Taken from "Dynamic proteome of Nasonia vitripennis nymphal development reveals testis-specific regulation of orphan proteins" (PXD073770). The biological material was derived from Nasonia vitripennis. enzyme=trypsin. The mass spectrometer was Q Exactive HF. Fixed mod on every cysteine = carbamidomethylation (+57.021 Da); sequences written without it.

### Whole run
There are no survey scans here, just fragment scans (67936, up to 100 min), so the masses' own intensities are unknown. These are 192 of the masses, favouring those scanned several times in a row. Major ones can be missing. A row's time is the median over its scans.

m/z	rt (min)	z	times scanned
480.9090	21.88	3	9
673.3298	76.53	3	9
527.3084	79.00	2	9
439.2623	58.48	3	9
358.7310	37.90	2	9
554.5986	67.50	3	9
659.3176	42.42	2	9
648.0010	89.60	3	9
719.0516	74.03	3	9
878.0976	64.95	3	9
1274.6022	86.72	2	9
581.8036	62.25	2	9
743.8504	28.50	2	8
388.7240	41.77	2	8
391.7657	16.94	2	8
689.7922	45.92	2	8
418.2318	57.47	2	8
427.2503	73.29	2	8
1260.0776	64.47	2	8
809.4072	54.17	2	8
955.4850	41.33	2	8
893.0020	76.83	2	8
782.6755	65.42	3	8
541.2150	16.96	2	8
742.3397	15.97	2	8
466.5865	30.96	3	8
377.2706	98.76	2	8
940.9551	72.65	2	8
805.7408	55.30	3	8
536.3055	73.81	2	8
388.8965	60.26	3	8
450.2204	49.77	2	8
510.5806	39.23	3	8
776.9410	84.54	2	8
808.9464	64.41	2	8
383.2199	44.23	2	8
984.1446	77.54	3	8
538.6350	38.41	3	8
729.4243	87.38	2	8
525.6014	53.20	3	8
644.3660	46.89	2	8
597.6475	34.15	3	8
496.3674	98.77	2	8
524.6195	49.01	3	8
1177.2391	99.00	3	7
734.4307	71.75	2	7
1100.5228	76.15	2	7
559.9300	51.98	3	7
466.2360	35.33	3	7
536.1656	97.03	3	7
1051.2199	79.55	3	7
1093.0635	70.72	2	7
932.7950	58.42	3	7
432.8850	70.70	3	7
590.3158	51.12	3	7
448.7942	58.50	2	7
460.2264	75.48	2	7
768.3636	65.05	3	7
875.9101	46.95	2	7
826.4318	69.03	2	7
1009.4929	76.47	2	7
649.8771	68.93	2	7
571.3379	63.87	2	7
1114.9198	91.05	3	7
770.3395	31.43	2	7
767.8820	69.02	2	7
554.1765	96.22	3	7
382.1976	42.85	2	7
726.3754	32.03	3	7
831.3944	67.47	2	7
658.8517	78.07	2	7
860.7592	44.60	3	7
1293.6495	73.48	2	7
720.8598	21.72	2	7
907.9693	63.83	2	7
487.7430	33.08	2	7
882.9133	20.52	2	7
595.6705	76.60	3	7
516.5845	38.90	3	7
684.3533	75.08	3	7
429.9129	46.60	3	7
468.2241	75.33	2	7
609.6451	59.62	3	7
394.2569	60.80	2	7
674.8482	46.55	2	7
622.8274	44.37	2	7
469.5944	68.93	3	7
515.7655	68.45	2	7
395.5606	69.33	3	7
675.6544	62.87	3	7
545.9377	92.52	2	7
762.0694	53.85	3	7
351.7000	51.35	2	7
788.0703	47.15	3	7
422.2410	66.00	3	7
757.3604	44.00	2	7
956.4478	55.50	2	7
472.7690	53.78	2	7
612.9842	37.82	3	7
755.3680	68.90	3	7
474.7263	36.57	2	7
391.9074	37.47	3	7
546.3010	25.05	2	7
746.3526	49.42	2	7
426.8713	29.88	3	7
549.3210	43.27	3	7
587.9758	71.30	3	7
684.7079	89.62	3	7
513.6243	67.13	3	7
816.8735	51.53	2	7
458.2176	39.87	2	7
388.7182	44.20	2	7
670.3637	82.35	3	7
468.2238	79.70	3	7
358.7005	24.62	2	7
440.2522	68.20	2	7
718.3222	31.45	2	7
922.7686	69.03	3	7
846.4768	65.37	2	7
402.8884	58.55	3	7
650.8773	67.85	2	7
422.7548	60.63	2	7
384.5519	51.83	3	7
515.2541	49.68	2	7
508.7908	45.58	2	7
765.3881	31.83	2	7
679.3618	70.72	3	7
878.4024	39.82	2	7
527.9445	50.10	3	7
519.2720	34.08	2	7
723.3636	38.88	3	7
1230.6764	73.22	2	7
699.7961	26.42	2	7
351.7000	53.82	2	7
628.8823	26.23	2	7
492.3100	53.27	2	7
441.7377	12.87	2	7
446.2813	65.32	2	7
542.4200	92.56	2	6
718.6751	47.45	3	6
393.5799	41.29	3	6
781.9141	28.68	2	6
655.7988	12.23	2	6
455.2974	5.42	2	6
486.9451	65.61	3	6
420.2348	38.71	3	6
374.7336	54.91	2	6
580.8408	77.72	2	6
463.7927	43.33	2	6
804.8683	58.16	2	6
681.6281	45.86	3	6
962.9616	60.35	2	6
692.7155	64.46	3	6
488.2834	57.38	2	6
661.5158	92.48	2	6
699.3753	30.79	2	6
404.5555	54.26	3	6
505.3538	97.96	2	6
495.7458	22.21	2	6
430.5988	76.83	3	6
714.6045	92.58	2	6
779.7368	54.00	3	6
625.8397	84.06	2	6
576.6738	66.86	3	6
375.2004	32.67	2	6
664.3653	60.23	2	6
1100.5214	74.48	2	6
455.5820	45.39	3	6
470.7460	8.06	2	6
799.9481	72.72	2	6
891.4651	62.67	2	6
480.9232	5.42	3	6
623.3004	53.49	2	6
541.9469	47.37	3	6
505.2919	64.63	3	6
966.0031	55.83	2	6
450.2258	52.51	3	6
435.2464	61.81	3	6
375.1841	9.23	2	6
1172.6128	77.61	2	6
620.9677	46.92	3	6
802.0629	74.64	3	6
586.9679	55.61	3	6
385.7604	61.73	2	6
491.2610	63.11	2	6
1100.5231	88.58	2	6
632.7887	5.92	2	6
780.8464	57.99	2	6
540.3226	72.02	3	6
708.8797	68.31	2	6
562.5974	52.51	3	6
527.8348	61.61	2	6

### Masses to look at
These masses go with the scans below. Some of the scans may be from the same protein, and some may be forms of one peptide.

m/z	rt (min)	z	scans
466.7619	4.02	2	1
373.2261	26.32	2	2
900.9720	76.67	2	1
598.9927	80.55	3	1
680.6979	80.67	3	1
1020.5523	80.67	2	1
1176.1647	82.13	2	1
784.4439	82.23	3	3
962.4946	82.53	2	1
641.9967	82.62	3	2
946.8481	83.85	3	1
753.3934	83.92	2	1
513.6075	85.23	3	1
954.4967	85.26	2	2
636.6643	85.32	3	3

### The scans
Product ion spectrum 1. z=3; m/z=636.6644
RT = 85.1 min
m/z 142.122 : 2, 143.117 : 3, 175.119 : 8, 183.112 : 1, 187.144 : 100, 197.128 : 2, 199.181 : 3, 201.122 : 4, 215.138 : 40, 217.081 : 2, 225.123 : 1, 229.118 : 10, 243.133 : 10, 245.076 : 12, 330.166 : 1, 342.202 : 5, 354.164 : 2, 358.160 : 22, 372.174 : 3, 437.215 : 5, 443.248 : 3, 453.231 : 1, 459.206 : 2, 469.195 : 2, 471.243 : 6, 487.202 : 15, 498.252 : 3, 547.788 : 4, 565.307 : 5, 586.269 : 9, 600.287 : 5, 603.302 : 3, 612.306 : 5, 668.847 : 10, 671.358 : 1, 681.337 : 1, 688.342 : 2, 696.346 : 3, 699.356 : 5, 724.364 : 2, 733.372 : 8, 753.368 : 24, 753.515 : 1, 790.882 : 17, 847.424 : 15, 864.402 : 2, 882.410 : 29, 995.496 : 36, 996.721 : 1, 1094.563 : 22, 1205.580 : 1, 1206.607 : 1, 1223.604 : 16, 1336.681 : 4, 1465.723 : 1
Ions assigned:
y1: 175.119
y3: 437.215
y4: 565.307
y5: 696.346
y6: 753.368
y7: 882.410
y8: 995.496
y8^2: 498.252
y9: 1094.563
y9^2: 547.788
y10: 1223.604
y10^2: 612.306
y11: 1336.681
y11^2: 668.847
y12: 1465.723
y12^2: 733.372
y13^2: 790.882
y14^2: 847.424
b2: 215.138
b4: 443.248
y7-H2O: 864.402
y10-H2O^2: 603.302
y12-H2O^2: 724.364
b2-H2O: 197.128
a2: 187.144
int. ID-CO: 201.122
int. DE-CO: 217.081
int. EL-H2O: 225.123
int. ID: 229.118
int. EL: 243.133
int. DE: 245.076
int. LID: 342.202
int. ELE-H2O: 354.164
int. IDE: 358.160
int. ELE: 372.174
int. LIDE: 471.243
int. DELE: 487.202
Suggested sequence: TLIDELEVIEGMKFDR
Probability correct: 99%
Next best: n/a
Protein: Heat shock protein 60 (100114031, A0A7M7G1E7)

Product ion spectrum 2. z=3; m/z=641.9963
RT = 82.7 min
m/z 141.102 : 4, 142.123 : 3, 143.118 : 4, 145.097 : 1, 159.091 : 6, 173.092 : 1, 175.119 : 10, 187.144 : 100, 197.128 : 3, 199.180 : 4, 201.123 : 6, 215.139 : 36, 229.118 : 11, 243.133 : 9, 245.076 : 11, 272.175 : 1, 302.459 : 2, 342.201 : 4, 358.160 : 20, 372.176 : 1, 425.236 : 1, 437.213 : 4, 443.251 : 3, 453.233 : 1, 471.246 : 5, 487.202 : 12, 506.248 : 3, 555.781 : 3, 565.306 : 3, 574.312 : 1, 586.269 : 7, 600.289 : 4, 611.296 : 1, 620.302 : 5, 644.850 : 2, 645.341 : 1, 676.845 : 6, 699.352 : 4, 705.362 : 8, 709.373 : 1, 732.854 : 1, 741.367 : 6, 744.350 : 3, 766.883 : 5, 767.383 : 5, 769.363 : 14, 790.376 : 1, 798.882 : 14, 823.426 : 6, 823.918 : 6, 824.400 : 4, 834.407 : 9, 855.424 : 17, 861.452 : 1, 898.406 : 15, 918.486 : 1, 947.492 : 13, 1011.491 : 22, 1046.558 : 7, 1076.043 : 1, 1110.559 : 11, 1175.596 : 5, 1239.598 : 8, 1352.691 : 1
Compared with scan 1, this peptide measures about 16.00 Da heavier. Recurring here: scan 1's b2, b4, y1, y3 and y4. Moved by the same mass, divided by the ion's charge: scan 1's y6 to 769.363, y7 to 898.406, y8 to 1011.491, y8^2 to 506.248, y9 to 1110.559.
Ions assigned:
y1: 175.119
y3: 437.213
y4: 565.306
y6: 769.363
y7: 898.406
y8: 1011.491
y8^2: 506.248
y9: 1110.559
y9^2: 555.781
y10: 1239.598
y10^2: 620.302
y11: 1352.691
y11^2: 676.845
y12^2: 741.367
y13^2: 798.882
y14^2: 855.424
b2: 215.139
b4: 443.251
y6-CH4SO: 705.362
y7-CH4SO: 834.407
y8-CH4SO: 947.492
y9-CH4SO: 1046.558
y10-CH4SO: 1175.596
y10-H2O^2: 611.296
y11-CH4SO^2: 644.850
y12-NH3^2: 732.854
y13-CH4SO^2: 766.883
y14-CH4SO^2: 823.426
b2-H2O: 197.128
b4-H2O: 425.236
a2: 187.144
int. ID-CO: 201.123
int. ID: 229.118
int. EL: 243.133
int. DE: 245.076
int. LID: 342.201
int. IDE: 358.160
int. ELE: 372.176
int. LIDE: 471.246
int. DELE: 487.202
y13-CH4SO^2+i: 767.383
Suggested sequence: TLIDELEVIEGM(ox)KFDR
Probability correct: 99%
Next best: n/a
Protein: Heat shock protein 60 (100114031, A0A7M7G1E7)

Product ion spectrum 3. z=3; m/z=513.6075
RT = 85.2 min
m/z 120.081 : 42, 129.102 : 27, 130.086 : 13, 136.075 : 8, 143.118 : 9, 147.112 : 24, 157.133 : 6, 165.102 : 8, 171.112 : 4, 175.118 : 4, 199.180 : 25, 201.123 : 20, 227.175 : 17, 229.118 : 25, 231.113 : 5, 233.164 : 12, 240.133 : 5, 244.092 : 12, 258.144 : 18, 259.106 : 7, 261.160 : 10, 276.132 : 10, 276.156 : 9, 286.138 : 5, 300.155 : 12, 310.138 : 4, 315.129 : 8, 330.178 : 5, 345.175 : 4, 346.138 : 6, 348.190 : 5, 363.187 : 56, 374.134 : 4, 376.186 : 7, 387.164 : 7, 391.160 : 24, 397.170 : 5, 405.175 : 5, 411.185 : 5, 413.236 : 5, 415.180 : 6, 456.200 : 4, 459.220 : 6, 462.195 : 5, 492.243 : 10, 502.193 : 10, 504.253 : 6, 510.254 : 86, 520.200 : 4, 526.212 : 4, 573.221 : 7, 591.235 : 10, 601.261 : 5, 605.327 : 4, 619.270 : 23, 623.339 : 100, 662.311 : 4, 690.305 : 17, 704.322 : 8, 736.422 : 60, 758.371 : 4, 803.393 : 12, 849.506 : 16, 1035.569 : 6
Ions assigned:
y1: 147.112
y2: 276.156
y3: 363.187
y4: 510.254
y5: 623.339
y6: 736.422
y7: 849.506
y9: 1035.569
b2: 229.118
b3: 376.186
b5: 619.270
b6: 690.305
b7: 803.393
y1-H2O: 129.102
y1-NH3: 130.086
y2-H2O: 258.144
y3-H2O: 345.175
y4-H2O: 492.243
y5-H2O: 605.327
b5-H2O: 601.261
a2: 201.123
a3: 348.190
a6: 662.311
int. LI-CO: 199.180
int. LI: 227.175
int. LF-CO: 233.164
int. QD: 244.092
int. LF: 261.160
int. FQ: 276.132
int. DAL: 300.155
int. QDA: 315.129
int. EFQ-H2O: 387.164
int. FQD: 391.160
int. EFQ: 405.175
int. DALI: 413.236
int. FQDA: 462.195
int. EFQD: 520.200
imm. F: 120.081
Suggested sequence: VEFQDALILFSEK
Probability correct: 99%
Next best: n/a
Protein: Heat shock protein 60 (100114031, A0A7M7G1E7)

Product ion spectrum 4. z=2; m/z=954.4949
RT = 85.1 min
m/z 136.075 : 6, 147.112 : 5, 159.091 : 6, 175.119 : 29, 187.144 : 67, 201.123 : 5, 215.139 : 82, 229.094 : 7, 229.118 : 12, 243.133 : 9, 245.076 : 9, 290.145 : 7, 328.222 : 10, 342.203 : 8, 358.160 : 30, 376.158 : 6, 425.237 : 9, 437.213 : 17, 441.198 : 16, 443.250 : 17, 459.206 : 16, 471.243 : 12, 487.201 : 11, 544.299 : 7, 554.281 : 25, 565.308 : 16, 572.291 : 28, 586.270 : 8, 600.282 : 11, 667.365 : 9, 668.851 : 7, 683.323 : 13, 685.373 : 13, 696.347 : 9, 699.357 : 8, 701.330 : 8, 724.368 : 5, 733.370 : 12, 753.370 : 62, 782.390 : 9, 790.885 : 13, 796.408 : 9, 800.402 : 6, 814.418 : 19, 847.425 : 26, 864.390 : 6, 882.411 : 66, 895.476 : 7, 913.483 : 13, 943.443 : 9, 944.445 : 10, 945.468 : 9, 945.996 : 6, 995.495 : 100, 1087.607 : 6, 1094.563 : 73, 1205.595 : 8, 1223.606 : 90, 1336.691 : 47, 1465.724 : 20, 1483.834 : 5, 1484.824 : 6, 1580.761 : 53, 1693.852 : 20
The same neutral mass as scan 1, in a different charge state and at about the same time. The peaks in common include scan 1's y9, y10, y11, y11^2, y12, y12^2, y13^2 and y14^2.
Ions assigned:
y1: 175.119
y2: 290.145
y3: 437.213
y4: 565.308
y5: 696.347
y6: 753.370
y7: 882.411
y8: 995.495
y9: 1094.563
y10: 1223.606
y11: 1336.691
y11^2: 668.851
y12: 1465.724
y12^2: 733.370
y13: 1580.761
y13^2: 790.885
y14: 1693.852
y14^2: 847.425
b2: 215.139
b3: 328.222
b4: 443.250
b5: 572.291
b6: 685.373
b7: 814.418
b8: 913.483
y10-H2O: 1205.595
y12-H2O^2: 724.368
b4-H2O: 425.237
b5-H2O: 554.281
b6-H2O: 667.365
b7-H2O: 796.408
b8-H2O: 895.476
a2: 187.144
a5: 544.299
int. ID-CO: 201.123
int. ID: 229.118
int. EL: 243.133
int. DE: 245.076
int. LID: 342.203
int. IDE: 358.160
int. LIDE: 471.243
int. DELE: 487.201
Suggested sequence: TLIDELEVIEGMKFDR
Probability correct: 99%
Next best: n/a
Protein: Heat shock protein 60 (100114031, A0A7M7G1E7)

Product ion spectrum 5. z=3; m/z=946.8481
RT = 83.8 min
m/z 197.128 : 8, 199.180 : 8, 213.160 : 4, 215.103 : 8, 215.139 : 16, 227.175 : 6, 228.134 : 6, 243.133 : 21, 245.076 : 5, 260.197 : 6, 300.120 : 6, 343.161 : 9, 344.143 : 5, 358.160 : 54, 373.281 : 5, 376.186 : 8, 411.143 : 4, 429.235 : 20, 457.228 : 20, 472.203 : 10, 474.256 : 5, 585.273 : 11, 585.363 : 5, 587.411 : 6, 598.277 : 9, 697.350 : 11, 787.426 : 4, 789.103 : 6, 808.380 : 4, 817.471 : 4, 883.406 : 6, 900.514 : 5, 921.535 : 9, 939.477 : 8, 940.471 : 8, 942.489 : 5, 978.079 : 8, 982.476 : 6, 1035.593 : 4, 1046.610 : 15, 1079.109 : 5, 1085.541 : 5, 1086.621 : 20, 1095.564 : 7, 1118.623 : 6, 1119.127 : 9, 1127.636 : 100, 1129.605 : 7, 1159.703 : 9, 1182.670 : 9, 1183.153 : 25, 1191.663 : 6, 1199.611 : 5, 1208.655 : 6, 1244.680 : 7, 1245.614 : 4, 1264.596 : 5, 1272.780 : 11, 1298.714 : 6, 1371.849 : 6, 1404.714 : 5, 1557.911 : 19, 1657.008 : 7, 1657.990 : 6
Ions assigned:
y2: 260.197
y3: 373.281
y5: 587.411
y7: 817.471
y9: 1046.610
y10: 1159.703
y11: 1272.780
y12: 1371.849
y14: 1557.911
y17^2: 921.535
y18^2: 978.079
y19^2: 1035.593
y20^2: 1079.109
y21^2: 1127.636
y22^2: 1191.663
y24^2: 1298.714
b2: 243.133
b3: 358.160
b4: 457.228
y21-H2O^2: 1118.623
y21-NH3^2: 1119.127
y22-H2O^2: 1182.670
y22-NH3^2: 1183.153
b12-NH3: 1264.596
a2: 215.139
a4: 429.235
int. LI-CO: 199.180
int. VL: 213.160
int. DV: 215.103
int. LI: 227.175
int. VQ: 228.134
int. ED: 245.076
int. PSD: 300.120
int. DVQ: 343.161
int. EDV: 344.143
int. EDVQ: 472.203
Suggested sequence: IEDVQPSDLGQVGEVLITKDDTLLLK
Probability correct: 99%
Next best: n/a
Protein: Heat shock protein 60 (100114031, A0A7M7G1E7)

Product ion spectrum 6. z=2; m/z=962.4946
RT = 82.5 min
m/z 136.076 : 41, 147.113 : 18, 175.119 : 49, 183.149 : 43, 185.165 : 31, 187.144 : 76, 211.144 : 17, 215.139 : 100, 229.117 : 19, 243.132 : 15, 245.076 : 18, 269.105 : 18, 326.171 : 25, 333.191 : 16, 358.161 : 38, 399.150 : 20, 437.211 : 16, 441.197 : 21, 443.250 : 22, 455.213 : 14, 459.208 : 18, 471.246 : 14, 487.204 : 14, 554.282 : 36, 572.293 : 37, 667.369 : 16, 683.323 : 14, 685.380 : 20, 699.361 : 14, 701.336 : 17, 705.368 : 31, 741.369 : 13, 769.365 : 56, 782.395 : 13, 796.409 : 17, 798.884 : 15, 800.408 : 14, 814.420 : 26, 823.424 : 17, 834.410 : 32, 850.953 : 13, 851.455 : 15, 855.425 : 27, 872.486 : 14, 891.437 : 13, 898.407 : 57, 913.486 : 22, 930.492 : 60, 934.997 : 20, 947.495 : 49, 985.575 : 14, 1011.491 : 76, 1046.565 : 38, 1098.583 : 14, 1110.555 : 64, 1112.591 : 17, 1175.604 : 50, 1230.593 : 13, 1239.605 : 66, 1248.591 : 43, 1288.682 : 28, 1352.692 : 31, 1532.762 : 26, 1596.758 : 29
The same neutral mass as scan 2, at another charge and at about the same time. Shared peaks include that scan's y7, y8, y9, y10, y11, y12^2, y13^2 and y14^2.
Ions assigned:
y1: 175.119
y3: 437.211
y6: 769.365
y7: 898.407
y8: 1011.491
y9: 1110.555
y10: 1239.605
y11: 1352.692
y12^2: 741.369
y13: 1596.758
y13^2: 798.884
y14^2: 855.425
b2: 215.139
b4: 443.250
b5: 572.293
b6: 685.380
b7: 814.420
b8: 913.486
y6-CH4SO: 705.368
y7-CH4SO: 834.410
y8-CH4SO: 947.495
y9-CH4SO: 1046.565
y10-CH4SO: 1175.604
y11-CH4SO: 1288.682
y13-CH4SO: 1532.762
y14-CH4SO^2: 823.424
b5-H2O: 554.282
b6-H2O: 667.369
b7-H2O: 796.409
a2: 187.144
precursor-CH4SO^2: 930.492
int. ID: 229.117
int. EL: 243.132
int. DE: 245.076
int. IDE: 358.161
int. LIDE: 471.246
int. DELE: 487.204
Suggested sequence: TLIDELEVIEGM(ox)KFDR
Probability correct: 99%
Next best: n/a
Protein: Heat shock protein 60 (100114031, A0A7M7G1E7)

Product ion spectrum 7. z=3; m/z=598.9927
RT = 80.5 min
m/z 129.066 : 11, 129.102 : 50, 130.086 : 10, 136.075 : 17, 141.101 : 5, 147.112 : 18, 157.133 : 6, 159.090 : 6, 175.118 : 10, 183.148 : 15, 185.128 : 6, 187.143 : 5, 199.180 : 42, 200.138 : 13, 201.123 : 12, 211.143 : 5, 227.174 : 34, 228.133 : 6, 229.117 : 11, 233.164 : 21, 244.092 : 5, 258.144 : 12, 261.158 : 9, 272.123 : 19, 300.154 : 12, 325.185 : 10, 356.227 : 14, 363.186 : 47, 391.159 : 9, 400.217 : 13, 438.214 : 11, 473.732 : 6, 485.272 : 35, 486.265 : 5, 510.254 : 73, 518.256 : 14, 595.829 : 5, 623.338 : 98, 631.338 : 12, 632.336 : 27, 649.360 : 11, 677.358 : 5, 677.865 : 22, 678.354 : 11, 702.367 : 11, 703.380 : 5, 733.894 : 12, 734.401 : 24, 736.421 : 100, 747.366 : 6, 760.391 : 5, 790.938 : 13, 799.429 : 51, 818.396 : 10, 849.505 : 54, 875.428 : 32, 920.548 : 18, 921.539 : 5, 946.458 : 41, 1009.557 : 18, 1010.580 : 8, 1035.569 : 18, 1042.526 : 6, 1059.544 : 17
Compared with scan 3, this peptide measures about 256.16 Da heavier. Shared peaks include that scan's y1, y3, y4, y5, y6, y7 and y9. Moved by the same mass: scan 3's b2 to 485.272 (b5 here), b3 to 632.336 (b6 here), b5 to 875.428 (b8 here), b6 to 946.458 (b9 here), b7 to 1059.544 (b10 here).
Ions assigned:
y1: 147.112
y3: 363.186
y4: 510.254
y5: 623.338
y6: 736.421
y7: 849.505
y8: 920.548
y9: 1035.569
b2: 129.066
b4: 356.227
b5: 485.272
b6: 632.336
b7: 760.391
b8: 875.428
b8^2: 438.214
b9: 946.458
b9^2: 473.732
b10: 1059.544
y1-H2O: 129.102
y1-NH3: 130.086
y2-H2O: 258.144
b10-NH3: 1042.526
int. AL-CO: 157.133
int. AL: 185.128
int. LI-CO: 199.180
int. AK: 200.138
int. VE-CO: 201.123
int. LI: 227.174
int. VE: 229.117
int. LF-CO: 233.164
int. QD: 244.092
int. LF: 261.158
int. DAL: 300.154
int. FQD: 391.159
Suggested sequence: GAKVEFQDALILFSEK
Probability correct: 99%
Next best: n/a
Protein: Heat shock protein 60 (100114031, A0A7M7G1E7)

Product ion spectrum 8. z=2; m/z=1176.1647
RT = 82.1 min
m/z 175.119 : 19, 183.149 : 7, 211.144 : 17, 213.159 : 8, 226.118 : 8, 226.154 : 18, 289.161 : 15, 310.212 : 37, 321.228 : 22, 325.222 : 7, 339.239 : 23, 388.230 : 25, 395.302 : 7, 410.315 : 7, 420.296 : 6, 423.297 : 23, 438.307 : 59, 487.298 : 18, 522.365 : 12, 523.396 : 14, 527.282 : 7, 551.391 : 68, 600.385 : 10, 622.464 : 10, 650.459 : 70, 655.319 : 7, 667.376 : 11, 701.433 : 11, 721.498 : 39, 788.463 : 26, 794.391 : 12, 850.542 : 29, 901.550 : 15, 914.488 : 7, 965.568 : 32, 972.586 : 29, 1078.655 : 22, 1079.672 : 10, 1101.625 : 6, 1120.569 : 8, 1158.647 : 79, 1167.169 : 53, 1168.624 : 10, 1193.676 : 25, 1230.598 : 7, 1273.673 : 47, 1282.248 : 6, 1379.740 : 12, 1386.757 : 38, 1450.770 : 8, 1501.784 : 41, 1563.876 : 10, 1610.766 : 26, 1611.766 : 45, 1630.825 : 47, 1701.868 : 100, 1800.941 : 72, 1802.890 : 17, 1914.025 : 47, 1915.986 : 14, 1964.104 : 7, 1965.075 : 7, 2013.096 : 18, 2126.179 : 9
Ions assigned:
y1: 175.119
y2: 289.161
y3: 388.230
y4: 487.298
y5: 600.385
y6: 701.433
y7: 788.463
y8: 901.550
y9: 972.586
y10: 1101.625
y11: 1158.647
y12: 1273.673
y13: 1386.757
y14: 1501.784
y15: 1630.825
y16: 1701.868
y17: 1800.941
y18: 1914.025
y19: 2013.096
y20: 2126.179
b2: 226.154
b3: 339.239
b4: 438.307
b5: 551.391
b6: 650.459
b7: 721.498
b8: 850.542
b9: 965.568
b10: 1078.655
b11: 1193.676
b13: 1379.740
b14: 1450.770
b15: 1563.876
b19: 1964.104
b3-H2O: 321.228
b4-H2O: 420.296
a4: 410.315
a5: 523.396
a6: 622.464
precursor-H2O^2: 1167.169
int. PL-CO: 183.149
int. PL: 211.144
int. LV: 213.159
int. PLV: 310.212
int. PLVI: 423.297
int. PLVIV: 522.365
Suggested sequence: KPLVIVAEDIDGEALSTLVVNR
Probability correct: 99%
Next best: n/a
Protein: Heat shock protein 60 (100114031, A0A7M7G1E7)

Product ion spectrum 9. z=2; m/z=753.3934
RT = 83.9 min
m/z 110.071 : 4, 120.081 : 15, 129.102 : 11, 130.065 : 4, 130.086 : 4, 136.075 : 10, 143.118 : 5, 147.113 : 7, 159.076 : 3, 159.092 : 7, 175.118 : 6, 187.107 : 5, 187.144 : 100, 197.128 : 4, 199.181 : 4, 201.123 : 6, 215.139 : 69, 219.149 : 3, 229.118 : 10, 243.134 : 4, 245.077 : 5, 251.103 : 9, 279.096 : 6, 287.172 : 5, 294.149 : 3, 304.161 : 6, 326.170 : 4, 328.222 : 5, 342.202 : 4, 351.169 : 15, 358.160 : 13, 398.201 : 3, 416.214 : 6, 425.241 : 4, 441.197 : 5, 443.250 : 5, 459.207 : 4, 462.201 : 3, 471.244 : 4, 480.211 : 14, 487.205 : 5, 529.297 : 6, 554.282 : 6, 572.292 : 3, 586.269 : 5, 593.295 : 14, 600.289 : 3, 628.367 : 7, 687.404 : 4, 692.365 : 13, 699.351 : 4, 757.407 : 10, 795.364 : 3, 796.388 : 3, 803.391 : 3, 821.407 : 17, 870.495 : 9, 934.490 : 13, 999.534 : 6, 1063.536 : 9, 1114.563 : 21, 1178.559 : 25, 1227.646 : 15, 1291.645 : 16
Relative to scan 2, the neutral mass is about 418.19 Da lighter. Recurring here: scan 2's b2 and b4. Shifted by that mass: that scan's y4 to 147.113 (y1 here), y6 to 351.169 (y3 here), y7 to 480.211 (y4 here), y8 to 593.295 (y5 here), y9 to 692.365 (y6 here).
Ions assigned:
y1: 147.113
y2: 294.149
y3: 351.169
y4: 480.211
y5: 593.295
y6: 692.365
y7: 821.407
y8: 934.490
y9: 1063.536
y10: 1178.559
y11: 1291.645
b2: 215.139
b3: 328.222
b4: 443.250
b5: 572.292
y1-H2O: 129.102
y1-NH3: 130.086
y3-CH4SO: 287.172
y4-CH4SO: 416.214
y4-H2O: 462.201
y5-CH4SO: 529.297
y6-CH4SO: 628.367
y7-CH4SO: 757.407
y7-H2O: 803.391
y8-CH4SO: 870.495
y9-CH4SO: 999.534
y10-CH4SO: 1114.563
y11-CH4SO: 1227.646
b2-H2O: 197.128
b4-H2O: 425.241
b5-H2O: 554.282
a2: 187.144
int. ID-CO: 201.123
int. ID: 229.118
int. EL: 243.134
int. DE: 245.077
int. LID: 342.202
int. IDE: 358.160
int. LIDE: 471.244
int. DELE: 487.205
Suggested sequence: TLIDELEVIEGM(ox)K
Probability correct: 99%
Next best: n/a
Protein: Heat shock protein 60 (100114031, A0A7M7G1E7)

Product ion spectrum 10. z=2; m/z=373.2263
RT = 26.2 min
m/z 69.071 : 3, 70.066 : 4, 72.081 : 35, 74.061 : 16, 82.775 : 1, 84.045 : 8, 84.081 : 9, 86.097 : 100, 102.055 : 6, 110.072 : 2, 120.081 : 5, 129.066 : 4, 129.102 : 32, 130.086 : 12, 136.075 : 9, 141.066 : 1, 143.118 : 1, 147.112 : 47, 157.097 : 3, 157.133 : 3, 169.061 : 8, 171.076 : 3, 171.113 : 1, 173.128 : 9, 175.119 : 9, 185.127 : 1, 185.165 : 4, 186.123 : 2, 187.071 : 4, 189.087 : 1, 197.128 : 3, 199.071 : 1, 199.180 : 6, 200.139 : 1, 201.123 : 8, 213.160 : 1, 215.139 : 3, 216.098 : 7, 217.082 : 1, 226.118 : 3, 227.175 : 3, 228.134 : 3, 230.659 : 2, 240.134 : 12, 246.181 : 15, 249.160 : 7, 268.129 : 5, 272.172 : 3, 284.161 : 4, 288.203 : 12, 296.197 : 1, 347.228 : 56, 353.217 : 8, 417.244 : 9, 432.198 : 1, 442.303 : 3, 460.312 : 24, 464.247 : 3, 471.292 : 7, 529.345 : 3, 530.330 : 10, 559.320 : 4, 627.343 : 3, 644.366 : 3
Ions assigned:
y1: 147.112
y2: 246.181
y3: 347.228
y4: 460.312
y4^2: 230.659
b2: 187.071
y1-H2O: 129.102
y1-NH3: 130.086
y4-H2O: 442.303
b2-H2O: 169.061
b3-H2O: 268.129
a1: 102.055
int. GV: 157.097
int. TV-CO: 173.128
int. VI-CO: 185.165
int. IT-H2O: 197.128
int. TV: 201.123
int. VI: 213.160
int. IT: 215.139
imm. V: 72.081
imm. T: 74.061
imm. E-H2O: 84.045
imm. K-NH3: 84.081
imm. L/I: 86.097
Suggested sequence: EGVITVK
Probability correct: 95%
Next best: n/a
Protein: Heat shock protein 60 (100114031, A0A7M7G1E7)

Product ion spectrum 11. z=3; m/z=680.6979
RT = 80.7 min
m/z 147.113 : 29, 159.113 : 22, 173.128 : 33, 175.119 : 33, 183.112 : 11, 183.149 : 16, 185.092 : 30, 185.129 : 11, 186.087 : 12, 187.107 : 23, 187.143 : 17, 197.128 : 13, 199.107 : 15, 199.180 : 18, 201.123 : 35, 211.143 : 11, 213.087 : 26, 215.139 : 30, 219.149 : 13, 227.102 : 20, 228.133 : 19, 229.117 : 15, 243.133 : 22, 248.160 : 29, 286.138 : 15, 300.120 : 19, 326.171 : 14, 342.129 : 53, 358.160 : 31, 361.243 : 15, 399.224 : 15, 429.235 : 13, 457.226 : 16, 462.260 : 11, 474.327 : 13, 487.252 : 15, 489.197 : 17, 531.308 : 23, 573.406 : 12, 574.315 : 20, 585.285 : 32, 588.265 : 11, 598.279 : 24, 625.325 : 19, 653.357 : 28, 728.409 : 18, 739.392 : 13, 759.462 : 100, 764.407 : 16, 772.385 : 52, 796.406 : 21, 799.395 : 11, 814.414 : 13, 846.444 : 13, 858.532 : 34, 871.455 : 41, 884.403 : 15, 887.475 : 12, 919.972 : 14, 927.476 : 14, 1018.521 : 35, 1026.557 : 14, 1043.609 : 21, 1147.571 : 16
Against scan 5, this peptide measures about 798.45 Da lighter. The peaks in common include scan 5's b2, b3 and b4. Moved by the same mass: that scan's y9 to 248.160 (y2 here), y10 to 361.243 (y3 here), y11 to 474.327 (y4 here), y12 to 573.406 (y5 here), y14 to 759.462 (y7 here).
Ions assigned:
y1: 147.113
y2: 248.160
y3: 361.243
y4: 474.327
y5: 573.406
y7: 759.462
y8: 858.532
y10: 1043.609
y14^2: 728.409
b2: 243.133
b3: 358.160
b4: 457.226
b5: 585.285
b8: 884.403
a2: 215.139
a4: 429.235
int. DLG: 286.138
int. PSD: 300.120
int. GEVL: 399.224
int. PSDLGQ: 598.279
Suggested sequence: IEDVQPSDLGQVGEVLITK
Probability correct: 99%
Next best: n/a
Protein: Heat shock protein 60 (100114031, A0A7M7G1E7)

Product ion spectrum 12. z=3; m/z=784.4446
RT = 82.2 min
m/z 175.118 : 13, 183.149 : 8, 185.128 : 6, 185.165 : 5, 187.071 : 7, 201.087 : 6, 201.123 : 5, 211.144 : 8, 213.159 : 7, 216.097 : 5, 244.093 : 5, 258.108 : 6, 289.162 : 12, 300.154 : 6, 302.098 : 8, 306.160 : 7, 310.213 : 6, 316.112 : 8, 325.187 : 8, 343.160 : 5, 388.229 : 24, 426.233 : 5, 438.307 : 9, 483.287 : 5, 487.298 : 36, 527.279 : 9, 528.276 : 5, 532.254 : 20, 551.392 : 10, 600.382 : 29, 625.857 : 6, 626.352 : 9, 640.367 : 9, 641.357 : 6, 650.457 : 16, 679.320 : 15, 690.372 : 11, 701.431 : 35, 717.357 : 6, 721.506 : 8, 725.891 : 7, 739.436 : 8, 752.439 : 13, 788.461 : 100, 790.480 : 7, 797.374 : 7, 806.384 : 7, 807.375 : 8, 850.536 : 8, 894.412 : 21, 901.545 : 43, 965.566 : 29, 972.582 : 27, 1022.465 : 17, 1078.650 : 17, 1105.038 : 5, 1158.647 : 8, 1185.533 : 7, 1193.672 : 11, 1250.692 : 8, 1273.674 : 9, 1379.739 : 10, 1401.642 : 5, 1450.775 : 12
The same neutral mass as scan 8, at another charge and at about the same time. The peaks in common include scan 8's y4, y5, y6, y7, y8, y9, y11 and y12.
Ions assigned:
y1: 175.118
y2: 289.162
y3: 388.229
y4: 487.298
y5: 600.382
y6: 701.431
y7: 788.461
y8: 901.545
y9: 972.582
y11: 1158.647
y12: 1273.674
b4: 438.307
b5: 551.392
b6: 650.457
b8: 850.536
b9: 965.566
b9^2: 483.287
b10: 1078.650
b11: 1193.672
b12: 1250.692
b12^2: 625.857
b13: 1379.739
b13^2: 690.372
b14: 1450.775
b14^2: 725.891
b4-NH3^2: 211.144
int. AL: 185.128
int. LV-CO: 185.165
int. GE: 187.071
int. AE: 201.087
int. LS: 201.123
int. LV: 213.159
int. GEA: 258.108
int. VAE: 300.154
int. DGE: 302.098
int. PLV: 310.213
int. AED: 316.112
Suggested sequence: KPLVIVAEDIDGEALSTLVVNR
Probability correct: 99%
Next best: n/a
Protein: Heat shock protein 60 (100114031, A0A7M7G1E7)

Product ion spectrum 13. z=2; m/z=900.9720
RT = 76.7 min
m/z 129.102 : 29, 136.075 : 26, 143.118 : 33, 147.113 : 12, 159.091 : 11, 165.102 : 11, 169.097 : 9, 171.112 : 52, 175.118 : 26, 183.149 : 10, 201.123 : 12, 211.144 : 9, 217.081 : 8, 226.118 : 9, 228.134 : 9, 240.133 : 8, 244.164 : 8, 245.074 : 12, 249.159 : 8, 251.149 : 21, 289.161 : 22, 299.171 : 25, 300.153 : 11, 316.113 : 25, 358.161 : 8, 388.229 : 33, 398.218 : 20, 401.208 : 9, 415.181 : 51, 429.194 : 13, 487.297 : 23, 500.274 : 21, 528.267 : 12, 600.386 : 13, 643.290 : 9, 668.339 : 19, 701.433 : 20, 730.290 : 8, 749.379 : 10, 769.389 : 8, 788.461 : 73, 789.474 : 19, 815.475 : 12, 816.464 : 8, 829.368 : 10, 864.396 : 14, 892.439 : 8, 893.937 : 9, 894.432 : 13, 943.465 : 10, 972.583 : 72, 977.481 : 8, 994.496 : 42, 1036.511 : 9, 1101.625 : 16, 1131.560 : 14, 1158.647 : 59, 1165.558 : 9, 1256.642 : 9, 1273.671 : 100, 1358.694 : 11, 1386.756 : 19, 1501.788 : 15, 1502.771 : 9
Compared with scan 12, this peptide measures about 550.38 Da lighter. Shared peaks include scan 12's y3, y4, y5, y6, y7, y9, y11 and y12. Shifted by that mass: that scan's b8 to 300.153 (b3 here), b9 to 415.181 (b4 here), b10 to 528.267 (b5 here), b11 to 643.290 (b6 here).
Ions assigned:
y1: 175.118
y2: 289.161
y3: 388.229
y4: 487.297
y5: 600.386
y6: 701.433
y7: 788.461
y9: 972.583
y10: 1101.625
y11: 1158.647
y12: 1273.671
y13: 1386.756
y14: 1501.788
b2: 171.112
b3: 300.153
b4: 415.181
b5: 528.267
b6: 643.290
y12-NH3: 1256.642
a2: 143.118
a5: 500.274
int. LS: 201.123
int. AED: 316.113
int. EDI: 358.161
int. AEDI: 429.194
Suggested sequence: VAEDIDGEALSTLVVNR
Probability correct: 99%
Next best: n/a
Protein: Heat shock protein 60 (100114031, A0A7M7G1E7)

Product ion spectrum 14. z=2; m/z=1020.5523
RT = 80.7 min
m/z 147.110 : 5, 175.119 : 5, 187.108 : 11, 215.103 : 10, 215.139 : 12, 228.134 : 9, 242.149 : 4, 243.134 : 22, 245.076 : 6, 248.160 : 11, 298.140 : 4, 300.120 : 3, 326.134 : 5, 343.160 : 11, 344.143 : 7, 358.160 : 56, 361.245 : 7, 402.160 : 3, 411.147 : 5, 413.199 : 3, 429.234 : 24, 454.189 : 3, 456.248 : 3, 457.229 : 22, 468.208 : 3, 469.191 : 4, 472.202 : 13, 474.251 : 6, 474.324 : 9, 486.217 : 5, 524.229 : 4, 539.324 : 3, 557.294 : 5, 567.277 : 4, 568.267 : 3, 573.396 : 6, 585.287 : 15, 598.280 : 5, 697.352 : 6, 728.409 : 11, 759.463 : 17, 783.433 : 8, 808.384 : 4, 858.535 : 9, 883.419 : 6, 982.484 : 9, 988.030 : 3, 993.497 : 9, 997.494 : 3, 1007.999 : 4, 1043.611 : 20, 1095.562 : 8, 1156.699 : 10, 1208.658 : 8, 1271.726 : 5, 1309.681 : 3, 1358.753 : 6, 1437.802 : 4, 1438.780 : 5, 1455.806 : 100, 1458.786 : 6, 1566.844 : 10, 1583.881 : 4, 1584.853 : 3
The same neutral mass as scan 11, in a different charge state and at about the same time. The peaks in common include scan 11's y2, y3, y4, y5, y7, y8, y10 and y14^2.
Ions assigned:
y1: 147.110
y2: 248.160
y3: 361.245
y4: 474.324
y5: 573.396
y7: 759.463
y8: 858.535
y10: 1043.611
y11: 1156.699
y12: 1271.726
y13: 1358.753
y14: 1455.806
y14^2: 728.409
y15: 1583.881
b2: 243.134
b3: 358.160
b4: 457.229
b5: 585.287
b9: 997.494
y14-H2O: 1437.802
y14-NH3: 1438.780
y15-NH3: 1566.844
y15-H2O^2: 783.433
b5-H2O: 567.277
b5-NH3: 568.267
a2: 215.139
a4: 429.234
a5: 557.294
int. DV-CO: 187.108
int. DV: 215.103
int. VQ: 228.134
int. ED: 245.076
int. PSD: 300.120
int. EDV-H2O: 326.134
int. DVQ: 343.160
int. EDV: 344.143
int. EDVQ: 472.202
int. PSDLGQ: 598.280
Suggested sequence: IEDVQPSDLGQVGEVLITK
Probability correct: 90%
Next best: n/a
Protein: Heat shock protein 60 (100114031, A0A7M7G1E7)

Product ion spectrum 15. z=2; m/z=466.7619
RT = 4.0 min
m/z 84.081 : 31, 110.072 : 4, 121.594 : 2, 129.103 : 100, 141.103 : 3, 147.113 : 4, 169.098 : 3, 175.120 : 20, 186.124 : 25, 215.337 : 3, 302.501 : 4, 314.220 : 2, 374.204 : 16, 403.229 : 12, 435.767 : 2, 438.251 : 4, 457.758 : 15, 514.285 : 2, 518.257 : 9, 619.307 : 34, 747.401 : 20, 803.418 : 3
Ions assigned:
y1: 175.120
y3: 403.229
y4: 518.257
y5: 619.307
y6: 747.401
y6^2: 374.204
y7^2: 438.251
b2: 186.124
b3: 314.220
b2-NH3: 169.098
precursor-H2O^2: 457.758
imm. K-NH3: 84.081
Suggested sequence: GKKTDIDR
Probability correct: 99%
Next best: n/a
Protein: Heat shock protein 60 (100114031, A0A7M7G1E7)

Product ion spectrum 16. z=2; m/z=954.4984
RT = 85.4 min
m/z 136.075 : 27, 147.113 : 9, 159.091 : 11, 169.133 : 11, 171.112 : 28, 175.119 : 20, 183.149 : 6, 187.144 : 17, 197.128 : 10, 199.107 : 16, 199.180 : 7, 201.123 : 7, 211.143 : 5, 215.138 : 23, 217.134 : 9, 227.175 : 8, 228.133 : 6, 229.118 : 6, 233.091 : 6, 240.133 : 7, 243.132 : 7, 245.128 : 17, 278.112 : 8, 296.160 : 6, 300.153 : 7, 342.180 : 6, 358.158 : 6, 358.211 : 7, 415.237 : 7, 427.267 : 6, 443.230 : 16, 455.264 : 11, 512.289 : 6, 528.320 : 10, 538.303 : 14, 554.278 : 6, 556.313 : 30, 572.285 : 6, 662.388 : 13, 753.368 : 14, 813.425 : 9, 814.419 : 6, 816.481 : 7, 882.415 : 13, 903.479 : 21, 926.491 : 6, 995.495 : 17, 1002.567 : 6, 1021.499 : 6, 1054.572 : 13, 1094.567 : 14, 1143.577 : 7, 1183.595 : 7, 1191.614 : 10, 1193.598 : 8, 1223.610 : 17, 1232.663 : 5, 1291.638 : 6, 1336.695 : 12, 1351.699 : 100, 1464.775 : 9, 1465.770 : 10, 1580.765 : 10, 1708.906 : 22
The same precursor as scan 4 and at about the same time. The peaks in common include scan 4's y1, y6, y7, y8, y9, y10, y11 and y13.
Ions assigned:
y1: 175.119
y6: 753.368
y7: 882.415
y8: 995.495
y9: 1094.567
y10: 1223.610
y11: 1336.695
y13: 1580.765
b2: 215.138
b5: 572.285
b7: 814.419
b2-H2O: 197.128
b5-H2O: 554.278
a2: 187.144
int. IEG: 300.153
int. IDE: 358.158
Suggested sequence: TLIDELEVIEGMKFDR
Probability correct: 90%
Next best: n/a
Protein: Heat shock protein 60 (100114031, A0A7M7G1E7)

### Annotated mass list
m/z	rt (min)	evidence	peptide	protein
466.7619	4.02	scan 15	GKKTDIDR	Heat shock protein 60 (A0A7M7G1E7)
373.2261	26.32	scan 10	EGVITVK	Heat shock protein 60 (A0A7M7G1E7)
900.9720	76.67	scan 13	VAEDIDGEALSTLVVNR	Heat shock protein 60 (A0A7M7G1E7)
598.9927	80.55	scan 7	GAKVEFQDALILFSEK	Heat shock protein 60 (A0A7M7G1E7)
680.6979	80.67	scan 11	IEDVQPSDLGQVGEVLITK	Heat shock protein 60 (A0A7M7G1E7)
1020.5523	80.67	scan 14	IEDVQPSDLGQVGEVLITK	Heat shock protein 60 (A0A7M7G1E7)
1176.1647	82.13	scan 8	KPLVIVAEDIDGEALSTLVVNR	Heat shock protein 60 (A0A7M7G1E7)
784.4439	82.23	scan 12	KPLVIVAEDIDGEALSTLVVNR	Heat shock protein 60 (A0A7M7G1E7)
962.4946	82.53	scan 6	TLIDELEVIEGM(ox)KFDR	Heat shock protein 60 (A0A7M7G1E7)
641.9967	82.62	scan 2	TLIDELEVIEGM(ox)KFDR	Heat shock protein 60 (A0A7M7G1E7)
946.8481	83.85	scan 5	IEDVQPSDLGQVGEVLITKDDTLLLK	Heat shock protein 60 (A0A7M7G1E7)
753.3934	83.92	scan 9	TLIDELEVIEGM(ox)K	Heat shock protein 60 (A0A7M7G1E7)
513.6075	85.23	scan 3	VEFQDALILFSEK	Heat shock protein 60 (A0A7M7G1E7)
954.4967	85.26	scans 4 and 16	TLIDELEVIEGMKFDR	Heat shock protein 60 (A0A7M7G1E7)
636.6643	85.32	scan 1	TLIDELEVIEGMKFDR	Heat shock protein 60 (A0A7M7G1E7)

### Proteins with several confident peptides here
- Scans 1, 2, 3, 4, 5, 6, 7, 8, 9, 10, 11, 12, 13, 14, 15 and 16: 10 peptides of Heat shock protein 60 (100114031, A0A7M7G1E7). These scans cover residues 193-199, 203-218, 231-246, 266-287, 331-356 and 359-366 of its 572 residues.